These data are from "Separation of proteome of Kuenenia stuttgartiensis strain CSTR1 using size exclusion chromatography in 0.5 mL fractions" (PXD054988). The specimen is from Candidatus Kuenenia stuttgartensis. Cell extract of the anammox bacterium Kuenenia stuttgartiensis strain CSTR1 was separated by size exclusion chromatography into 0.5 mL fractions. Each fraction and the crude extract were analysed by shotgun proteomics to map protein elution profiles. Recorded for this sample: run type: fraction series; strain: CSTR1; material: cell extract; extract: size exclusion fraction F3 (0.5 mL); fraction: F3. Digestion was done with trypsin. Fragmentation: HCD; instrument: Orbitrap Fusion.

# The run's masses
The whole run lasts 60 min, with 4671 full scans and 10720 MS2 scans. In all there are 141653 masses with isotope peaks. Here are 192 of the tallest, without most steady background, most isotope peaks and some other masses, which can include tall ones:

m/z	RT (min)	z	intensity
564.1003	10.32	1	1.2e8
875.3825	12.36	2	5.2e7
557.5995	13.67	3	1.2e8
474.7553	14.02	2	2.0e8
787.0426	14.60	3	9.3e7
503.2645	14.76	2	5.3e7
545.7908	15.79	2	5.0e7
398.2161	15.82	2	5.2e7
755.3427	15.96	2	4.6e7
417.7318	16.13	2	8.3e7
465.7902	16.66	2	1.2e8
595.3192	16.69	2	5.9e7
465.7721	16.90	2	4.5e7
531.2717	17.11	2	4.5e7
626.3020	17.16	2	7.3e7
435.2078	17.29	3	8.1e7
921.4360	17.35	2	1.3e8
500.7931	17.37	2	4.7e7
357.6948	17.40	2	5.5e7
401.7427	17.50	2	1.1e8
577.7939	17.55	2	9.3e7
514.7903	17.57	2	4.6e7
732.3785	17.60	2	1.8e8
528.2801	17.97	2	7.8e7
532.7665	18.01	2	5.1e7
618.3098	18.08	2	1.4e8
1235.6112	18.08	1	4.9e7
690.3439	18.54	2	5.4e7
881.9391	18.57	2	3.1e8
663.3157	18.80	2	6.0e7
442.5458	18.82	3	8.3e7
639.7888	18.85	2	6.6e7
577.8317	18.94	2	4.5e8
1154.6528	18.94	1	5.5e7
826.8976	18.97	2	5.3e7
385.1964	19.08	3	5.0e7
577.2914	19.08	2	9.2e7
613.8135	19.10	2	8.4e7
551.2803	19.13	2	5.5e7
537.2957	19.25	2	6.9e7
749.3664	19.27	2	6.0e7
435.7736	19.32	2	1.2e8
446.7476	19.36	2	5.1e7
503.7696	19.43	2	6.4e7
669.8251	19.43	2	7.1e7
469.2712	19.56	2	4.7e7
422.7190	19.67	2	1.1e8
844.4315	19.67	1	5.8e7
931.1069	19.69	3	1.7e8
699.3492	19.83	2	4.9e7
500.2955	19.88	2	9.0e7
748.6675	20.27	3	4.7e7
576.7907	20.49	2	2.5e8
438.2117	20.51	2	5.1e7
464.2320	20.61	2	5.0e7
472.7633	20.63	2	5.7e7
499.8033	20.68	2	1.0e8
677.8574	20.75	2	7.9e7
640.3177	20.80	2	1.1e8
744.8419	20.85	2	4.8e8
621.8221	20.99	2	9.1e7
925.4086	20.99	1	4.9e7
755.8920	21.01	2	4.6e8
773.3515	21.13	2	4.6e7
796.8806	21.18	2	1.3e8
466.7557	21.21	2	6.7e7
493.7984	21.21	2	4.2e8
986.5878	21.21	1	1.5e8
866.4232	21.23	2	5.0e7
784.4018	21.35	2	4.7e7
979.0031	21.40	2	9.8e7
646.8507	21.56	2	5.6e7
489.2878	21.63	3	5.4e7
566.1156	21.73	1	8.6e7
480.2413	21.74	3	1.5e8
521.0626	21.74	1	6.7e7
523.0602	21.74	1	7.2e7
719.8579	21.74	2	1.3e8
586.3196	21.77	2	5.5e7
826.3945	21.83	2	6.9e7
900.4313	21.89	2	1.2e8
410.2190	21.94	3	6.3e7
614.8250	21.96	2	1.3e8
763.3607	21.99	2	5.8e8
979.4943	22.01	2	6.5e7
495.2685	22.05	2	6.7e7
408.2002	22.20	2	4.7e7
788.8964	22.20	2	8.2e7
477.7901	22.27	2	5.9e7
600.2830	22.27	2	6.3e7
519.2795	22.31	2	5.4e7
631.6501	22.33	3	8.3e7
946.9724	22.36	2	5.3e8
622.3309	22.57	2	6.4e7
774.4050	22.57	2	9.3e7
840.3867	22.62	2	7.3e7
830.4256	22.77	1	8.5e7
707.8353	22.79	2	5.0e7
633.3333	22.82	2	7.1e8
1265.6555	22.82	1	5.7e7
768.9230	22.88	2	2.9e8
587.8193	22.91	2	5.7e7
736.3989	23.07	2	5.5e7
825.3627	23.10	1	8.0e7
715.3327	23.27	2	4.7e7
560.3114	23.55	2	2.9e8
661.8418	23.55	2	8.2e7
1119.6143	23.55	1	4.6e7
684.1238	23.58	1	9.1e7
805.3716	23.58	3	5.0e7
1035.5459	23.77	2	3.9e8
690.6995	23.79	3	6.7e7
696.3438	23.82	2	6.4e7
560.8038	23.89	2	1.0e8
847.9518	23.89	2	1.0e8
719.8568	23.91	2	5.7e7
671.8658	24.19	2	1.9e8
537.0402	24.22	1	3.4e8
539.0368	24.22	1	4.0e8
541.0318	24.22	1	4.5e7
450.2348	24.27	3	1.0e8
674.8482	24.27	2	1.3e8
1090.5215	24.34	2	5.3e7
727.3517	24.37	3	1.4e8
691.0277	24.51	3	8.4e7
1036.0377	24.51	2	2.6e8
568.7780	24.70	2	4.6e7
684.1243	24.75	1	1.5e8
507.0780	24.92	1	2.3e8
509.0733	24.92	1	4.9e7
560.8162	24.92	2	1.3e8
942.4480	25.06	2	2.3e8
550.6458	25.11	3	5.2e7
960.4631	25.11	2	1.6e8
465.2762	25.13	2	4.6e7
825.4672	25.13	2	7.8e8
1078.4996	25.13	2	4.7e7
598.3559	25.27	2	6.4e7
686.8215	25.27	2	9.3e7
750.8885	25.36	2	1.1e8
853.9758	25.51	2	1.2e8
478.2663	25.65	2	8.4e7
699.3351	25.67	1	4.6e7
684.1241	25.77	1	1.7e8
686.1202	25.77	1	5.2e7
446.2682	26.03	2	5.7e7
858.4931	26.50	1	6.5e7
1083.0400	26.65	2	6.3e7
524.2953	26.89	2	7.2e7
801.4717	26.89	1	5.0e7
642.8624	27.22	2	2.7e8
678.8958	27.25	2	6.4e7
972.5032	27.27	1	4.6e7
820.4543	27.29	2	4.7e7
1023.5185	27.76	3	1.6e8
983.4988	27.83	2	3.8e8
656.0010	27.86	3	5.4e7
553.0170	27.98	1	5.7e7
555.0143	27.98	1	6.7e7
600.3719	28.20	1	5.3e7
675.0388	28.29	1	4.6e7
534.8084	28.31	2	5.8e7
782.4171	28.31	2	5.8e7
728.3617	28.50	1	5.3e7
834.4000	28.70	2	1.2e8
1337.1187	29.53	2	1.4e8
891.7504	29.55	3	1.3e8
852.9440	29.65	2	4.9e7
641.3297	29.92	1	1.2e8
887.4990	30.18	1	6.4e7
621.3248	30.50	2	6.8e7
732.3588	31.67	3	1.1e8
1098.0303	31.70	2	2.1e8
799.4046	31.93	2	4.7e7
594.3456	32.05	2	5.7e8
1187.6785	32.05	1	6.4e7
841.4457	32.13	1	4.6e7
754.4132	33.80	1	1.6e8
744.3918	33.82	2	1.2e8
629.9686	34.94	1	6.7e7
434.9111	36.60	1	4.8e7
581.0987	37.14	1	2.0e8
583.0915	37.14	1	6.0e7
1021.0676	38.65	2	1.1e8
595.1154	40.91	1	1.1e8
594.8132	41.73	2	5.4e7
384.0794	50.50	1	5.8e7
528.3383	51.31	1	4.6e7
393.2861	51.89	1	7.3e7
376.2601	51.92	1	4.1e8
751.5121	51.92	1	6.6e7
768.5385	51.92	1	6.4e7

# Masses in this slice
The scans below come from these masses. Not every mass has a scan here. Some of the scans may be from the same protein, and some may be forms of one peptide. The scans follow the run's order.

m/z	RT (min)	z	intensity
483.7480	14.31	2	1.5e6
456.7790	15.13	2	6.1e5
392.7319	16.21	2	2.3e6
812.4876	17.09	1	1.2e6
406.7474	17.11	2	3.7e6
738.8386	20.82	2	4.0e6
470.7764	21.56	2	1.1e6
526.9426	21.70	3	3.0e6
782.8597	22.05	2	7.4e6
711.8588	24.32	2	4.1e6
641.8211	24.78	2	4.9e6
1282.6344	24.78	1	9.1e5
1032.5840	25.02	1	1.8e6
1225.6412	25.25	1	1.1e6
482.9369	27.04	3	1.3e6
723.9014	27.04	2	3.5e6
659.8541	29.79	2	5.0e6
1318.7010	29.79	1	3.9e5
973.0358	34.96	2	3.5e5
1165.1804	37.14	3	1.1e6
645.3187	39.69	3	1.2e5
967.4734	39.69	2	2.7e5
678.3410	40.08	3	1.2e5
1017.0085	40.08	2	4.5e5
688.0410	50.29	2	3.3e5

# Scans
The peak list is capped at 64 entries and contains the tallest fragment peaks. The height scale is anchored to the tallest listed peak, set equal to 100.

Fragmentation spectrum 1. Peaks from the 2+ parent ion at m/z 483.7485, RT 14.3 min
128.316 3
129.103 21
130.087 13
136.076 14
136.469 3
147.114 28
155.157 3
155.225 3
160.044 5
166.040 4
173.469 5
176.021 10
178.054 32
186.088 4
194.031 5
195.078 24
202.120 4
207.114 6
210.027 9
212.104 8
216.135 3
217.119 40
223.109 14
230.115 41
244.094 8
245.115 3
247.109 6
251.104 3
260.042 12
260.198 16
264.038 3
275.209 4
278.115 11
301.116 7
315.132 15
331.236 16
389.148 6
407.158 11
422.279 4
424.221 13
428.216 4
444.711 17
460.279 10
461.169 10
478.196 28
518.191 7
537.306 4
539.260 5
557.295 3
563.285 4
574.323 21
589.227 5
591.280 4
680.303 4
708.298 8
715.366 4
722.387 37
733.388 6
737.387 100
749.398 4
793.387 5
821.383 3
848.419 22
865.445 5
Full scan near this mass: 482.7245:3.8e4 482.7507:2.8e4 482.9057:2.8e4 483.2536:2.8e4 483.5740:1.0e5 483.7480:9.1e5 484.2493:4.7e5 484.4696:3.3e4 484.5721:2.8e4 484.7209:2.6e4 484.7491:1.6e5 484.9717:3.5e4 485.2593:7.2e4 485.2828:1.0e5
Fragment assignments:
129.103 → y(1)-H2O
130.087 → y(1)-NH3
136.076 → immonium Y
147.114 → y(1)
202.120 → a(2)
212.104 → b(2)-H2O
230.115 → b(2)
244.094 → internal-NE
260.198 → y(2)
278.115 → internal-YN
315.132 → internal-NEA
331.236 → y(3)
389.148 → internal-YNE-H2O
407.158 → internal-YNE
424.221 → y(7)-H2O^2+
428.216 → internal-NEAI
460.279 → y(4)
478.196 → internal-YNEA
557.295 → y(5)-NH3
574.323 → y(5)
737.387 → y(6)
848.419 → y(7)-NH3
865.445 → y(7)
Sequence: TQYNEAIK, 0.99
Protein: Uncharacterized protein (KsCSTR_19790, Q1Q2M4, Kuenenia stuttgartiensis)

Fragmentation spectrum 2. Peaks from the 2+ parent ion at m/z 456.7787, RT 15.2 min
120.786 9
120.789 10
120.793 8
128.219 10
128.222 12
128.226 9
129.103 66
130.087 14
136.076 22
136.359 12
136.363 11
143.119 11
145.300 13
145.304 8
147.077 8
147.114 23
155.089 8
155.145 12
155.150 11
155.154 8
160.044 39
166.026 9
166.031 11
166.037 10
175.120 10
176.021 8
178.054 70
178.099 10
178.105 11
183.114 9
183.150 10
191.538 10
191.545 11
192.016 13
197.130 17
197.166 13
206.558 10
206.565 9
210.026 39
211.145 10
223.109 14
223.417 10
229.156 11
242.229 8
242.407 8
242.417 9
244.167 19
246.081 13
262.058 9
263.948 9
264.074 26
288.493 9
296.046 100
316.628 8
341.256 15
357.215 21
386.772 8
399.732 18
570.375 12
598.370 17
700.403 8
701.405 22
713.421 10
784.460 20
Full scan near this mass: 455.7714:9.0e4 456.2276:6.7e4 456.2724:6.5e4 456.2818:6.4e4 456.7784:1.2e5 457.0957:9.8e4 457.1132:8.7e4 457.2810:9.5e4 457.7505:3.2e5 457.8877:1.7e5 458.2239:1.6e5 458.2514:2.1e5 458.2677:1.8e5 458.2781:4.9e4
Fragment assignments:
129.103 → y(1)-H2O
130.087 → y(1)-NH3
147.114 → y(1)
183.114 → b(2)-NH3
244.167 → y(2)
357.215 → y(6)^2+
713.421 → y(6)
784.460 → y(7)
Sequence: KALEINPK, 0.90
Protein: Uncharacterized protein (KsCSTR_19790, Q1Q2M4, Kuenenia stuttgartiensis)

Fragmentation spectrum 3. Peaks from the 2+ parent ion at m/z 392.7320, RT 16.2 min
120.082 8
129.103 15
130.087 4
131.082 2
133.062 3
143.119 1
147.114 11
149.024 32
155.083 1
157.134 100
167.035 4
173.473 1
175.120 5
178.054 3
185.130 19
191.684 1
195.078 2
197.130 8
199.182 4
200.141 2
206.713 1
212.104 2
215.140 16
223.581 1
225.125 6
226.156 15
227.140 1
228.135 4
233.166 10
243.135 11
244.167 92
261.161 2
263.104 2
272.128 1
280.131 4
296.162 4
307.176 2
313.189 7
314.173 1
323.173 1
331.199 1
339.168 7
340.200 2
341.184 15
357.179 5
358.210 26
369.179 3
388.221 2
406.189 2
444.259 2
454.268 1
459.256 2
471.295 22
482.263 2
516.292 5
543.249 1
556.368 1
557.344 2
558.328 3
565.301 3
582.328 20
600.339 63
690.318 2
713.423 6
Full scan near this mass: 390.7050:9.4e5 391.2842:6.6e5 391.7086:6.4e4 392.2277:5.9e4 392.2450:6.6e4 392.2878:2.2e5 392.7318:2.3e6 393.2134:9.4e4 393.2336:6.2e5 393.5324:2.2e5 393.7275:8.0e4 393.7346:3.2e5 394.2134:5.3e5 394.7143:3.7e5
Against scan 2, this peptide measures about 128.09 Da lighter. Shared peaks include that scan's y(1), y(2) and y(6).
Fragment assignments:
129.103 → y(1)-H2O
130.087 → y(1)-NH3
147.114 → y(1)
157.134 → a(2)
185.130 → b(2)
200.141 → internal-IN-CO
212.104 → internal-NP
215.140 → internal-LE-CO
225.125 → internal-LE-H2O
226.156 → y(2)-H2O
227.140 → y(2)-NH3
228.135 → internal-IN
243.135 → internal-LE
244.167 → y(2)
296.162 → b(3)-H2O
314.173 → b(3)
339.168 → internal-EIN-H2O
340.200 → y(3)-H2O
341.184 → y(3)-NH3
357.179 → internal-EIN
358.210 → y(3)
454.268 → y(4)-NH3
471.295 → y(4)
582.328 → y(5)-H2O
600.339 → y(5)
713.423 → y(6)
Sequence: ALEINPK, 0.99
Protein: Uncharacterized protein (KsCSTR_19790, Q1Q2M4, Kuenenia stuttgartiensis)

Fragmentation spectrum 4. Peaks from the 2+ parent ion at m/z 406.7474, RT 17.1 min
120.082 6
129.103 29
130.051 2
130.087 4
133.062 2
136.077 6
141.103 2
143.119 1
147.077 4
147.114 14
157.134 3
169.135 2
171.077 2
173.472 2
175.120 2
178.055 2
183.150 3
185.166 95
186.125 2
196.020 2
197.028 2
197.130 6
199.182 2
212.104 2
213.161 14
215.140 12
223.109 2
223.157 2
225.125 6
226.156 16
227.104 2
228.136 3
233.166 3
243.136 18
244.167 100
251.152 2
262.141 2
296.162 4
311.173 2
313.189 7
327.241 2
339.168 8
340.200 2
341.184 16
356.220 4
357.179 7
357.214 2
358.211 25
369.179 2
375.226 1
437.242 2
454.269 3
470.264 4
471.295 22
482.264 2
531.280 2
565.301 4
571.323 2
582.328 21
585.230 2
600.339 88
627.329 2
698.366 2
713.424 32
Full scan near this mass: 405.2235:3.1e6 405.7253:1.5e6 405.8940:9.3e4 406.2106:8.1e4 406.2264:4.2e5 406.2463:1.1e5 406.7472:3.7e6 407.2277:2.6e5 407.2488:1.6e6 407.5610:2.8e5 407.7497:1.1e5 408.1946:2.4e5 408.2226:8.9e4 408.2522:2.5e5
Fragment assignments:
129.103 → y(1)-H2O
130.087 → y(1)-NH3
147.114 → y(1)
185.166 → a(2)
212.104 → internal-NP
213.161 → b(2)
215.140 → internal-IE-CO
225.125 → internal-IE-H2O
226.156 → y(2)-H2O
228.136 → internal-LN
243.136 → internal-IE
244.167 → y(2)
339.168 → internal-ELN-H2O
340.200 → y(3)-H2O
341.184 → y(3)-NH3
356.220 → internal-IEL
357.179 → internal-ELN
357.214 → y(6)^2+
358.211 → y(3)
454.269 → y(4)-NH3
470.264 → internal-IELN
471.295 → y(4)
582.328 → y(5)-H2O
600.339 → y(5)
713.424 → y(6)
Sequence: VIELNPK, 0.99
Protein: Uncharacterized protein (KsCSTR_19790, Q1Q2M4, Kuenenia stuttgartiensis)

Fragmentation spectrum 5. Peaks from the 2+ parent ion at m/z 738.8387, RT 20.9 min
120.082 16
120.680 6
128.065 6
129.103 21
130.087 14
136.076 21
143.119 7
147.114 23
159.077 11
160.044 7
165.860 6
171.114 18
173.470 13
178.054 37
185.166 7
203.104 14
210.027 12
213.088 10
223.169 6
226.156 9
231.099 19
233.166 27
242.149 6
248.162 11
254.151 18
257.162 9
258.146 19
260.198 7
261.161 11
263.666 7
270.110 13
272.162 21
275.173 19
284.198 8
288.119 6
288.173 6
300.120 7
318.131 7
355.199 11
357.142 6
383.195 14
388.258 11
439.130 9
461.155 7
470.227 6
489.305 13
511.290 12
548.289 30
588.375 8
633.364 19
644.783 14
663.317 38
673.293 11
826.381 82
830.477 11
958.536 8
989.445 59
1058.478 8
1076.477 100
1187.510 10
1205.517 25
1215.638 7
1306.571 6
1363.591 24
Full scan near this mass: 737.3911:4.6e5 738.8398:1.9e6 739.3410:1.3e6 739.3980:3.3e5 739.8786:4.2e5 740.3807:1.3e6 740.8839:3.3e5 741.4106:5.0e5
Fragment assignments:
129.103 → y(1)-H2O
130.087 → y(1)-NH3
136.076 → immonium Y
143.119 → a(2)
147.114 → y(1)
159.077 → internal-GT
171.114 → b(2)
203.104 → internal-TE-CO
213.088 → internal-TE-H2O
231.099 → internal-TE
242.149 → internal-IQ
254.151 → b(3)-H2O
257.162 → y(2)-H2O
258.146 → y(2)-NH3
270.110 → internal-GTE-H2O
272.162 → b(3)
275.173 → y(2)
288.119 → internal-GTE
300.120 → internal-TES-H2O
318.131 → internal-TES
383.195 → b(4)-H2O
388.258 → y(3)
439.130 → internal-YDC(cam)
470.227 → b(5)-H2O
548.289 → y(4)
644.783 → y(10)-H2O^2+
663.317 → y(5)
673.293 → y(11)-H2O^2+
826.381 → y(6)
989.445 → y(7)
1076.477 → y(8)
1187.510 → y(9)-H2O
1205.517 → y(9)
1306.571 → y(10)
1363.591 → y(11)
Sequence: LGTESYYDC(cam)IQK, 0.99
Protein: Putative bacteriochlorophyllide d C-12(1)-methyltransferase (KsCSTR_20980, Q1Q2X1, Kuenenia stuttgartiensis)

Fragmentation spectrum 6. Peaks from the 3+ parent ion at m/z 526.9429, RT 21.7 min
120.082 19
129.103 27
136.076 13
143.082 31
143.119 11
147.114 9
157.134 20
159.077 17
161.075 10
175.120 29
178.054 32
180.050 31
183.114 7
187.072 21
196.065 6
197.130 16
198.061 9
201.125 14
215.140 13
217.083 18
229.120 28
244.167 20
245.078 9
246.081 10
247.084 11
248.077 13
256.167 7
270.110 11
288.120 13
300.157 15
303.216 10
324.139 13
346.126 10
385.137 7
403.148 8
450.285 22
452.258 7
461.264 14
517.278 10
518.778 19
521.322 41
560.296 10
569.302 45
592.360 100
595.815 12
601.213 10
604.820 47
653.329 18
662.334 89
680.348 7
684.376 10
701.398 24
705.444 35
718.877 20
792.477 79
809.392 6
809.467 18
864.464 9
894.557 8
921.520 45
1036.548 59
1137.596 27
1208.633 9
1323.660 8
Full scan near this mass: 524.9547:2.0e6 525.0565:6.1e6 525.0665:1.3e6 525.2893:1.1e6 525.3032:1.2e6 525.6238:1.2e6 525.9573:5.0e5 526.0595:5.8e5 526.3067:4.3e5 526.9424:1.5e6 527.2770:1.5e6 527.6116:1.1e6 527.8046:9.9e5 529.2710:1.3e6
Fragment assignments:
120.082 → immonium F
143.082 → b(2)
159.077 → internal-DA-CO
175.120 → y(1)
183.114 → internal-SI-H2O
187.072 → internal-DA
201.125 → internal-SI
217.083 → internal-TD
229.120 → internal-ID
245.078 → internal-DE
256.167 → b(3)
270.110 → internal-DAT-H2O
288.120 → internal-DAT
300.157 → internal-AID
303.216 → y(2)
346.126 → internal-TDE
403.148 → internal-DATD
450.285 → y(3)
452.258 → y(8)-H2O^2+
461.264 → y(8)^2+
518.778 → y(9)^2+
521.322 → y(4)
560.296 → y(10)-H2O^2+
569.302 → y(10)^2+
592.360 → y(5)
595.815 → y(11)-H2O^2+
604.820 → y(11)^2+
653.329 → y(12)-H2O^2+
662.334 → y(12)^2+
705.444 → y(6)
718.877 → y(13)^2+
792.477 → y(7)
921.520 → y(8)
1036.548 → y(9)
1137.596 → y(10)
1208.633 → y(11)
1323.660 → y(12)
Sequence: AAIDATDESIAAFKR, 0.99
Protein: Uncharacterized protein (KsCSTR_19790, Q1Q2M4, Kuenenia stuttgartiensis)

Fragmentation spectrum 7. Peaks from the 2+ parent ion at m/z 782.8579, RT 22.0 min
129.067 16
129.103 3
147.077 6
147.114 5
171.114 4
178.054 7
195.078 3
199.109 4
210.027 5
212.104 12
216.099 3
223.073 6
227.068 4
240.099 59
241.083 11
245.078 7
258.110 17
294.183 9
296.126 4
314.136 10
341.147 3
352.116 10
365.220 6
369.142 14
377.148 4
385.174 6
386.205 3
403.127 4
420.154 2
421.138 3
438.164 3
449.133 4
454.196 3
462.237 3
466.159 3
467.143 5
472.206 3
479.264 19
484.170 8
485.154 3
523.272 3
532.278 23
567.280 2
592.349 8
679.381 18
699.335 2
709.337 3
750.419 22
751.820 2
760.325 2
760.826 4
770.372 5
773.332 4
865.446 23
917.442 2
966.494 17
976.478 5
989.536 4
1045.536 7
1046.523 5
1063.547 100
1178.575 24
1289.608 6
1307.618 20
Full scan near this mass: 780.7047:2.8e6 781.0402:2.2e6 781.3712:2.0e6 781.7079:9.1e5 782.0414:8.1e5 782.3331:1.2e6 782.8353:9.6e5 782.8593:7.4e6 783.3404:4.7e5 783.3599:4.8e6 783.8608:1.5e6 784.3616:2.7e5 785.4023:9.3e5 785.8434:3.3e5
Fragment assignments:
129.103 → y(1)-H2O
147.114 → y(1)
171.114 → internal-PT-CO
199.109 → internal-PT
227.068 → internal-ED-H2O
240.099 → b(2)-H2O
241.083 → b(2)-NH3
245.078 → internal-ED
258.110 → b(2)
294.183 → y(2)
296.126 → internal-DPT-H2O
314.136 → internal-DPT
365.220 → y(3)
369.142 → b(3)-H2O
385.174 → internal-PTDA
386.205 → internal-ASIN
462.237 → y(4)-NH3
472.206 → internal-PTDAS
479.264 → y(4)
484.170 → b(4)-H2O
485.154 → b(4)-NH3
523.272 → y(10)-H2O^2+
532.278 → y(10)^2+
592.349 → y(5)
679.381 → y(6)
709.337 → y(13)-H2O^2+
750.419 → y(7)
865.446 → y(8)
966.494 → y(9)
1045.536 → y(10)-H2O
1046.523 → y(10)-NH3
1063.547 → y(10)
1178.575 → y(11)
1289.608 → y(12)-H2O
1307.618 → y(12)
Sequence: EQEDPTDASINAFK, 0.99
Protein: Uncharacterized protein (KsCSTR_19790, Q1Q2M4, Kuenenia stuttgartiensis)

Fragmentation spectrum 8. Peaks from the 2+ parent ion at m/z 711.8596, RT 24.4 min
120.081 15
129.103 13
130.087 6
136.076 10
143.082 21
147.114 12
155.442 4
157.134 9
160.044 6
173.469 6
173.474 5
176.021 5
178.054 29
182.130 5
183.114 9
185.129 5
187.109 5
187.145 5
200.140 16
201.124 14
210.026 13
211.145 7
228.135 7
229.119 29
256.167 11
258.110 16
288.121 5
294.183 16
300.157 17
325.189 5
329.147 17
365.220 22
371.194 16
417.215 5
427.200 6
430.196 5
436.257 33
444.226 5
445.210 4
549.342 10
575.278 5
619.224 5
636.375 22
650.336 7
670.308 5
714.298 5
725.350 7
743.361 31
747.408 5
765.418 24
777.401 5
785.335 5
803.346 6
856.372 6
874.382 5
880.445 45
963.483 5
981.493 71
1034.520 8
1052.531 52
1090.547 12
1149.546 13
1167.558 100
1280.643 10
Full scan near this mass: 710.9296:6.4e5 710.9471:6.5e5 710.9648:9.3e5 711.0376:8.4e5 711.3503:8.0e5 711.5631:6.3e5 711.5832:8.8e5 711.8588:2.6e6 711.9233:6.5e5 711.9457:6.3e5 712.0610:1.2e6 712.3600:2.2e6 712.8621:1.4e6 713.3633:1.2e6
Compared with scan 6, the neutral mass is about 156.10 Da lighter. Shared peaks include that scan's b(2) and b(3). Moved by the same mass: that scan's y(2) to 147.114 (y(1) here), y(3) to 294.183 (y(2) here), y(4) to 365.220 (y(3) here), y(5) to 436.257 (y(4) here), y(6) to 549.342 (y(5) here).
Fragment assignments:
120.081 → immonium F
129.103 → y(1)-H2O
130.087 → y(1)-NH3
143.082 → b(2)
147.114 → y(1)
157.134 → internal-AI-CO
183.114 → internal-SI-H2O
185.129 → internal-AI
201.124 → internal-SI
229.119 → internal-ID
256.167 → b(3)
288.121 → internal-DAT
294.183 → y(2)
300.157 → internal-AID
365.220 → y(3)
371.194 → b(4)
436.257 → y(4)
549.342 → y(5)
575.278 → y(11)-H2O^2+
636.375 → y(6)
747.408 → y(7)-H2O
765.418 → y(7)
856.372 → b(9)-H2O
874.382 → b(9)
880.445 → y(8)
963.483 → y(9)-H2O
981.493 → y(9)
1034.520 → y(10)-H2O
1052.531 → y(10)
1149.546 → y(11)-H2O
1167.558 → y(11)
1280.643 → y(12)
Sequence: AAIDATDESIAAFK, 0.99
Protein: Uncharacterized protein (KsCSTR_19790, Q1Q2M4, Kuenenia stuttgartiensis)

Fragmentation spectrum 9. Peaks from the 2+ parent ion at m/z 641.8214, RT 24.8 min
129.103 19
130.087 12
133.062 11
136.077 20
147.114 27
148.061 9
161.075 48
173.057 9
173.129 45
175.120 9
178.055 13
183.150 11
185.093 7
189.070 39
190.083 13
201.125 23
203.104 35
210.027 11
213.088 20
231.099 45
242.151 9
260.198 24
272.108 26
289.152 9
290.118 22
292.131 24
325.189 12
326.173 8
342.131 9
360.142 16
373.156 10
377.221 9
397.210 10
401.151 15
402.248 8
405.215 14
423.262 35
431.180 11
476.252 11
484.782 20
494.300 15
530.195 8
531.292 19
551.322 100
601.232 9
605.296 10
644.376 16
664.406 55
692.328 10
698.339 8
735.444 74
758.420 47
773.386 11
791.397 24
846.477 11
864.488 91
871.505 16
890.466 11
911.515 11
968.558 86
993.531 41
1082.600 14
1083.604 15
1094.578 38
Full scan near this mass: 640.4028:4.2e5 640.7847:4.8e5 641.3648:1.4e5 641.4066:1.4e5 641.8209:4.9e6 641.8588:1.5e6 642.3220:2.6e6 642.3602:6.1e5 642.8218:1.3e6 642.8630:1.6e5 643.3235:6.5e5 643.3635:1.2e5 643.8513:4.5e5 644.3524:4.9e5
Fragment assignments:
129.103 → y(1)-H2O
130.087 → y(1)-NH3
136.077 → immonium Y
147.114 → y(1)
161.075 → a(2)
189.070 → b(2)
203.104 → internal-TE-CO
213.088 → internal-TE-H2O
231.099 → internal-TE
242.151 → internal-AIG
260.198 → y(2)
272.108 → b(3)-H2O
290.118 → b(3)
292.131 → internal-GAY
342.131 → internal-TEE-H2O
360.142 → internal-TEE
401.151 → b(4)-H2O
405.215 → internal-IGAY
423.262 → y(3)
431.180 → internal-TEEA
494.300 → y(4)
530.195 → b(5)-H2O
551.322 → y(5)
601.232 → b(6)-H2O
664.406 → y(6)
735.444 → y(7)
846.477 → y(8)-H2O
864.488 → y(8)
993.531 → y(9)
1094.578 → y(10)
Sequence: GMTEEAIGAYIK, 0.99
Protein: Uncharacterized protein (KsCSTR_19790, Q1Q2M4, Kuenenia stuttgartiensis)

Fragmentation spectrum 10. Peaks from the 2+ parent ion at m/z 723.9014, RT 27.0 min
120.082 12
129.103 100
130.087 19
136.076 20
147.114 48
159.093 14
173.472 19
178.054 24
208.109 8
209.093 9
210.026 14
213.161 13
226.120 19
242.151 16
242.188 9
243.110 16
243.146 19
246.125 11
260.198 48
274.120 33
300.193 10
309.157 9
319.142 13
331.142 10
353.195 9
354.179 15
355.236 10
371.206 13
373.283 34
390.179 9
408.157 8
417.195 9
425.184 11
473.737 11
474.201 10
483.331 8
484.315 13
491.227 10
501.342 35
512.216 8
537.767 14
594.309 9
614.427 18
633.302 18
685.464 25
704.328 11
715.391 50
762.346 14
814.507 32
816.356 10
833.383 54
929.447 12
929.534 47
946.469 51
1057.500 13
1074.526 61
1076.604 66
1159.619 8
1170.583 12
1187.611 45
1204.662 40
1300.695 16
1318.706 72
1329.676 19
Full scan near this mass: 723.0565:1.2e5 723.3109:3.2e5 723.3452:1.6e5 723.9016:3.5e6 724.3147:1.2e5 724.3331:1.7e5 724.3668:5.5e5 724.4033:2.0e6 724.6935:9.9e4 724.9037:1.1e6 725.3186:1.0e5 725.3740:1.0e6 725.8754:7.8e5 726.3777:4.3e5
Fragment assignments:
120.082 → immonium F
129.103 → y(1)-H2O
130.087 → y(1)-NH3
147.114 → y(1)
226.120 → b(2)-NH3
242.151 → internal-IQ
242.188 → y(2)-H2O
243.110 → internal-NQ
243.146 → b(2)
260.198 → y(2)
353.195 → b(3)-H2O
354.179 → b(3)-NH3
355.236 → internal-IQL
371.206 → b(3)
373.283 → y(3)
390.179 → internal-NQF
417.195 → b(7)^2+
473.737 → b(8)^2+
483.331 → y(4)-H2O
484.315 → y(4)-NH3
501.342 → y(4)
537.767 → b(9)^2+
594.309 → b(10)^2+
614.427 → y(5)
633.302 → b(5)
685.464 → y(6)
715.391 → prec-NH3^2+
762.346 → b(6)
814.507 → y(7)
816.356 → b(7)-NH3
833.383 → b(7)
929.447 → b(8)-NH3
929.534 → y(8)
946.469 → b(8)
1057.500 → b(9)-NH3
1074.526 → b(9)
1076.604 → y(9)
1159.619 → a(10)
1170.583 → b(10)-NH3
1187.611 → b(10)
1204.662 → y(10)
1300.695 → b(11)
1318.706 → y(11)
Sequence: KNQFDEAIQLLK, 0.99
Protein: Uncharacterized protein (KsCSTR_19790, Q1Q2M4, Kuenenia stuttgartiensis)

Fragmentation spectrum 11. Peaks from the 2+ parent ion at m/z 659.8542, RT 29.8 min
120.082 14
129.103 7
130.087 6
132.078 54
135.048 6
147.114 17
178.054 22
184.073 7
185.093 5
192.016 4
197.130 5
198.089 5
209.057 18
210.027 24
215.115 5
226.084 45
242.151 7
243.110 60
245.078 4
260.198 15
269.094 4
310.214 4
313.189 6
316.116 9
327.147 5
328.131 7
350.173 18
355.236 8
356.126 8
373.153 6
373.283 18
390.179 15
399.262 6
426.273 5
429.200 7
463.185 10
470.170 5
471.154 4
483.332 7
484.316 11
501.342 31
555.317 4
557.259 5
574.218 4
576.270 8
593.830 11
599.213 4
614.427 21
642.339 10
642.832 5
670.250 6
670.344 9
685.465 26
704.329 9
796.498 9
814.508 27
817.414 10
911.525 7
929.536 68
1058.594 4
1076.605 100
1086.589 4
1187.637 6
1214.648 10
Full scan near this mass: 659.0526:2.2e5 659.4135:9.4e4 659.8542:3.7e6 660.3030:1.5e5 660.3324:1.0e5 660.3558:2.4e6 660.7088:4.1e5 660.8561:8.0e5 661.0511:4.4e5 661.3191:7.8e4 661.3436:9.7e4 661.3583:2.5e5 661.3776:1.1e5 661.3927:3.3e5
Against scan 10, the neutral mass is about 128.09 Da lighter. Recurring here: scan 10's y(2), y(3), y(4), y(5), y(6), y(7), y(8) and y(9). Moved by the same mass: scan 10's b(3) to 243.110 (b(2) here).
Fragment assignments:
120.082 → immonium F
129.103 → y(1)-H2O
130.087 → y(1)-NH3
147.114 → y(1)
215.115 → a(2)
226.084 → b(2)-NH3
242.151 → internal-IQ
243.110 → b(2)
245.078 → internal-DE
260.198 → y(2)
313.189 → internal-AIQ
316.116 → internal-DEA
355.236 → internal-IQL
373.153 → b(3)-NH3
373.283 → y(3)
390.179 → b(3)
426.273 → internal-AIQL
429.200 → internal-DEAI
463.185 → internal-FDEA
483.332 → y(4)-H2O
484.316 → y(4)-NH3
501.342 → y(4)
593.830 → y(10)-H2O^2+
614.427 → y(5)
685.465 → y(6)
796.498 → y(7)-H2O
814.508 → y(7)
911.525 → y(8)-H2O
929.536 → y(8)
1058.594 → y(9)-H2O
1076.605 → y(9)
1187.637 → y(10)-NH3
Sequence: NQFDEAIQLLK, 0.99
Protein: Uncharacterized protein (KsCSTR_19790, Q1Q2M4, Kuenenia stuttgartiensis)

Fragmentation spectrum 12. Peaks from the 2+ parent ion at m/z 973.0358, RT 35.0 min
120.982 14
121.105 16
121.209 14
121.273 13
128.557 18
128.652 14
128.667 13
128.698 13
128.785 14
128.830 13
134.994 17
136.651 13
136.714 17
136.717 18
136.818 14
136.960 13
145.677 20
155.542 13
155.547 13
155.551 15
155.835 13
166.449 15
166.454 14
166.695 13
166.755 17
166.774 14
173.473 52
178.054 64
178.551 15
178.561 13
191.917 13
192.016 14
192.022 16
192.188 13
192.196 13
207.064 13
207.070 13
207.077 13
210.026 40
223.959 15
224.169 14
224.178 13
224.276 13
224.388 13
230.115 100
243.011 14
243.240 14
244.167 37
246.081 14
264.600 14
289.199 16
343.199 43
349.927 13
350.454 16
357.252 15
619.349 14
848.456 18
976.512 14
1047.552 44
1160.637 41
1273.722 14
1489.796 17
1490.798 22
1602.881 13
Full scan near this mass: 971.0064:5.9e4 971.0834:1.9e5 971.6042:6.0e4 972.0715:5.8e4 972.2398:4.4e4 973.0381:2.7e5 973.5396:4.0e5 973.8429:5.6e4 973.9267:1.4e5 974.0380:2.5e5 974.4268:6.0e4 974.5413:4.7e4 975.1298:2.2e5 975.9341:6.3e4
Fragment assignments:
230.115 → b(2)
244.167 → y(2)
343.199 → b(3)
357.252 → y(3)
619.349 → y(5)
848.456 → y(7)
976.512 → y(8)
1047.552 → y(9)
1160.637 → y(10)
1273.722 → y(11)
1489.796 → y(13)
1490.798 → y(13) M+1
1602.881 → y(14)
Sequence: TQILDTLLAQTQFDLPK, 0.99
Protein: Trigger factor (tig, A0A6G7GXQ7, Kuenenia stuttgartiensis)

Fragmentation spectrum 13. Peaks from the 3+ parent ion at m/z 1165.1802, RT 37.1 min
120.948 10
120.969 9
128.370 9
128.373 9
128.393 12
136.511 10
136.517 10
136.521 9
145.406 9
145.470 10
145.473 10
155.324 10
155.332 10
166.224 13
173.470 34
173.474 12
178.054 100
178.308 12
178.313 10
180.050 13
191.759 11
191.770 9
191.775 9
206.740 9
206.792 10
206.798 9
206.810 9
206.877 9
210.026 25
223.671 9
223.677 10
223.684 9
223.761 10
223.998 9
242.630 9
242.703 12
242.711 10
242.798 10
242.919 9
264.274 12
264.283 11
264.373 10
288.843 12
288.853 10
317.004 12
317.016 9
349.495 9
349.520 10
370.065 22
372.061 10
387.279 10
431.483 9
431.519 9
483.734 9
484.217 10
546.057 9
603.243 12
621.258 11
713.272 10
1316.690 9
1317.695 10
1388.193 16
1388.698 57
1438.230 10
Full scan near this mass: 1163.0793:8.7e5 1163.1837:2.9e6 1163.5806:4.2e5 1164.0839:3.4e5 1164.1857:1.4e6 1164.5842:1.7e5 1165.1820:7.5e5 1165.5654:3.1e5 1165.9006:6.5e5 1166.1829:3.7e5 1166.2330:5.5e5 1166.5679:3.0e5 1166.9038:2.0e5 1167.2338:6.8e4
Fragment assignments: nothing assigned
Sequence: none found

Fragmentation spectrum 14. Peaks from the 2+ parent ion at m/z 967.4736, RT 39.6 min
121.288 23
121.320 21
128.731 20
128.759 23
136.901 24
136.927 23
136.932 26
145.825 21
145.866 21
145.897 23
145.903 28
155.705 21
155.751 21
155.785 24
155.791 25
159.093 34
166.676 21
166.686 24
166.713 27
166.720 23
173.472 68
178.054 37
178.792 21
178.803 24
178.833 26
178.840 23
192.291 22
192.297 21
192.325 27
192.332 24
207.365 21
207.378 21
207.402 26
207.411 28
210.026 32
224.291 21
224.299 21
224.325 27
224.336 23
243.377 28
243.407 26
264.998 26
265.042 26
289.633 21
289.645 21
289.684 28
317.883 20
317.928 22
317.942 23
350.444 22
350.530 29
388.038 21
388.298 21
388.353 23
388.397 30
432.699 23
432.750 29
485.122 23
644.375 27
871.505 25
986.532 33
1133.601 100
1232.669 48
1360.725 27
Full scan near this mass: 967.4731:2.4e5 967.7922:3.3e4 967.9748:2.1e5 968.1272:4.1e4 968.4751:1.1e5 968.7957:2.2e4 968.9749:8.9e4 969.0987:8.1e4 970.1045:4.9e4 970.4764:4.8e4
Fragment assignments:
159.093 → immonium W
644.375 → y(5)
871.505 → y(7)
986.532 → y(8)
1133.601 → y(9)
1232.669 → y(10)
1360.725 → y(11)
Sequence: GSDWQQVFDQVLENLR, 0.90
Protein: Putative bacteriochlorophyllide d C-12(1)-methyltransferase (KsCSTR_20980, Q1Q2X1, Kuenenia stuttgartiensis)

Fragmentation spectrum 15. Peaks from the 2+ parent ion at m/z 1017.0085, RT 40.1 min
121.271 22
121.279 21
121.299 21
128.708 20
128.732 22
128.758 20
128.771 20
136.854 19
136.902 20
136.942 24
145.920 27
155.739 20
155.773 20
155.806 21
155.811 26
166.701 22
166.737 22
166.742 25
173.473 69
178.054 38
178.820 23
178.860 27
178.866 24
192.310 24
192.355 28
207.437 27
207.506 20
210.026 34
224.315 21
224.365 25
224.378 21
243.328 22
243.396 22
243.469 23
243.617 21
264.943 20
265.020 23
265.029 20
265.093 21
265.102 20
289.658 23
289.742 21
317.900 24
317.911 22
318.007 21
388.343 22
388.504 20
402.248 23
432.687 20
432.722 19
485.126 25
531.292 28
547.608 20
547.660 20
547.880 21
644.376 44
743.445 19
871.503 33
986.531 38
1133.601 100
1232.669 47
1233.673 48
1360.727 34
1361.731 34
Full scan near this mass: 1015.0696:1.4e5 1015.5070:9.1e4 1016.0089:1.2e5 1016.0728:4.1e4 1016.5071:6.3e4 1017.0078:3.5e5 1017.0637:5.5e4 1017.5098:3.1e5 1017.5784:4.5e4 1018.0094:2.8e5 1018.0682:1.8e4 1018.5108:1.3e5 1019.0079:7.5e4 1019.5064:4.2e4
Relative to scan 14, this peptide measures about 99.07 Da heavier. The peaks in common include scan 14's y(5), y(7), y(8), y(9), y(10) and y(11).
Fragment assignments:
402.248 → y(3)
531.292 → y(4)
644.376 → y(5)
743.445 → y(6)
871.503 → y(7)
986.531 → y(8)
1133.601 → y(9)
1232.669 → y(10)
1233.673 → y(10) M+1
1360.727 → y(11)
1361.731 → y(11) M+1
Sequence: VGSDWQQVFDQVLENLR, 0.99
Protein: Putative bacteriochlorophyllide d C-12(1)-methyltransferase (KsCSTR_20980, Q1Q2X1, Kuenenia stuttgartiensis)

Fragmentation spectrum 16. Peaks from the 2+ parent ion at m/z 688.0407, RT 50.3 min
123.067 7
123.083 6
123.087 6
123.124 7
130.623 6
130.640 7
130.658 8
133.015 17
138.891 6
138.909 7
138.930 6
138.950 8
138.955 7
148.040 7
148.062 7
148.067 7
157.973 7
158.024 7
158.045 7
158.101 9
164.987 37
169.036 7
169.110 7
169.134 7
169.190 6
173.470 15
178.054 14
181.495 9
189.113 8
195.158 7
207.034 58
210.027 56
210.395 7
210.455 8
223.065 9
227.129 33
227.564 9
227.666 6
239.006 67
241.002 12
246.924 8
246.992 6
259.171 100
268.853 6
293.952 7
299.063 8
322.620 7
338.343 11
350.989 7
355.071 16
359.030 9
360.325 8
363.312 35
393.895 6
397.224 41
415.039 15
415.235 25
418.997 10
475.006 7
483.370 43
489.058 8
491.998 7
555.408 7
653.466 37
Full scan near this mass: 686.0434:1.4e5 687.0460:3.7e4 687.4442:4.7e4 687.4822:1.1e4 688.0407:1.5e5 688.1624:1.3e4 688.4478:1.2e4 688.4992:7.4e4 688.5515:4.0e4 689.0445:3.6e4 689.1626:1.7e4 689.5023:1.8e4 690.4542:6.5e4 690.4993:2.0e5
Fragment assignments: nothing assigned
Sequence: unassigned

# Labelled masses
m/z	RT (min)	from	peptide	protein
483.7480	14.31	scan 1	TQYNEAIK	Uncharacterized protein (Q1Q2M4)
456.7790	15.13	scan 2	KALEINPK	Uncharacterized protein (Q1Q2M4)
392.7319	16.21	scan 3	ALEINPK	Uncharacterized protein (Q1Q2M4)
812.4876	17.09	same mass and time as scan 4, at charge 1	VIELNPK	Uncharacterized protein (Q1Q2M4)
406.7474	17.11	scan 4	VIELNPK	Uncharacterized protein (Q1Q2M4)
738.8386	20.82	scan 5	LGTESYYDC(cam)IQK	Putative bacteriochlorophyllide d C-12(1)-methyltransferase (Q1Q2X1)
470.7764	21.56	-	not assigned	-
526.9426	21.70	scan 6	AAIDATDESIAAFKR	Uncharacterized protein (Q1Q2M4)
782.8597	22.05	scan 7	EQEDPTDASINAFK	Uncharacterized protein (Q1Q2M4)
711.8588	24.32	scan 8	AAIDATDESIAAFK	Uncharacterized protein (Q1Q2M4)
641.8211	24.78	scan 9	GMTEEAIGAYIK	Uncharacterized protein (Q1Q2M4)
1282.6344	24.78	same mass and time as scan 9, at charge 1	GMTEEAIGAYIK	Uncharacterized protein (Q1Q2M4)
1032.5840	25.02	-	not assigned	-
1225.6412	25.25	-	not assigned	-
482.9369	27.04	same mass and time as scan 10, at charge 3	KNQFDEAIQLLK	Uncharacterized protein (Q1Q2M4)
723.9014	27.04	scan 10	KNQFDEAIQLLK	Uncharacterized protein (Q1Q2M4)
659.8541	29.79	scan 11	NQFDEAIQLLK	Uncharacterized protein (Q1Q2M4)
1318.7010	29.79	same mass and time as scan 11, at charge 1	NQFDEAIQLLK	Uncharacterized protein (Q1Q2M4)
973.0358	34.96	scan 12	TQILDTLLAQTQFDLPK	tig
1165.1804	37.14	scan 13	not assigned	-
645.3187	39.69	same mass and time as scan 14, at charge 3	GSDWQQVFDQVLENLR	Putative bacteriochlorophyllide d C-12(1)-methyltransferase (Q1Q2X1)
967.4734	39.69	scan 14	GSDWQQVFDQVLENLR	Putative bacteriochlorophyllide d C-12(1)-methyltransferase (Q1Q2X1)
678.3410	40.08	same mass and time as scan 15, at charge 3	VGSDWQQVFDQVLENLR	Putative bacteriochlorophyllide d C-12(1)-methyltransferase (Q1Q2X1)
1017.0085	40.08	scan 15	VGSDWQQVFDQVLENLR	Putative bacteriochlorophyllide d C-12(1)-methyltransferase (Q1Q2X1)
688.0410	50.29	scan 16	not assigned	-

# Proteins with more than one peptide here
- Scans 1, 2, 3, 4, 6, 7, 8, 9, 10 and 11: 10 peptides of Uncharacterized protein (KsCSTR_19790, Q1Q2M4, Kuenenia stuttgartiensis). These scans cover residues 24-37, 61-72, 129-136, 160-181 and 196-215 of its 234 residues.
- Scans 5, 14 and 15: 3 peptides of Putative bacteriochlorophyllide d C-12(1)-methyltransferase (KsCSTR_20980, Q1Q2X1, Kuenenia stuttgartiensis). These scans cover residues 297-308 and 439-455 of its 486 residues.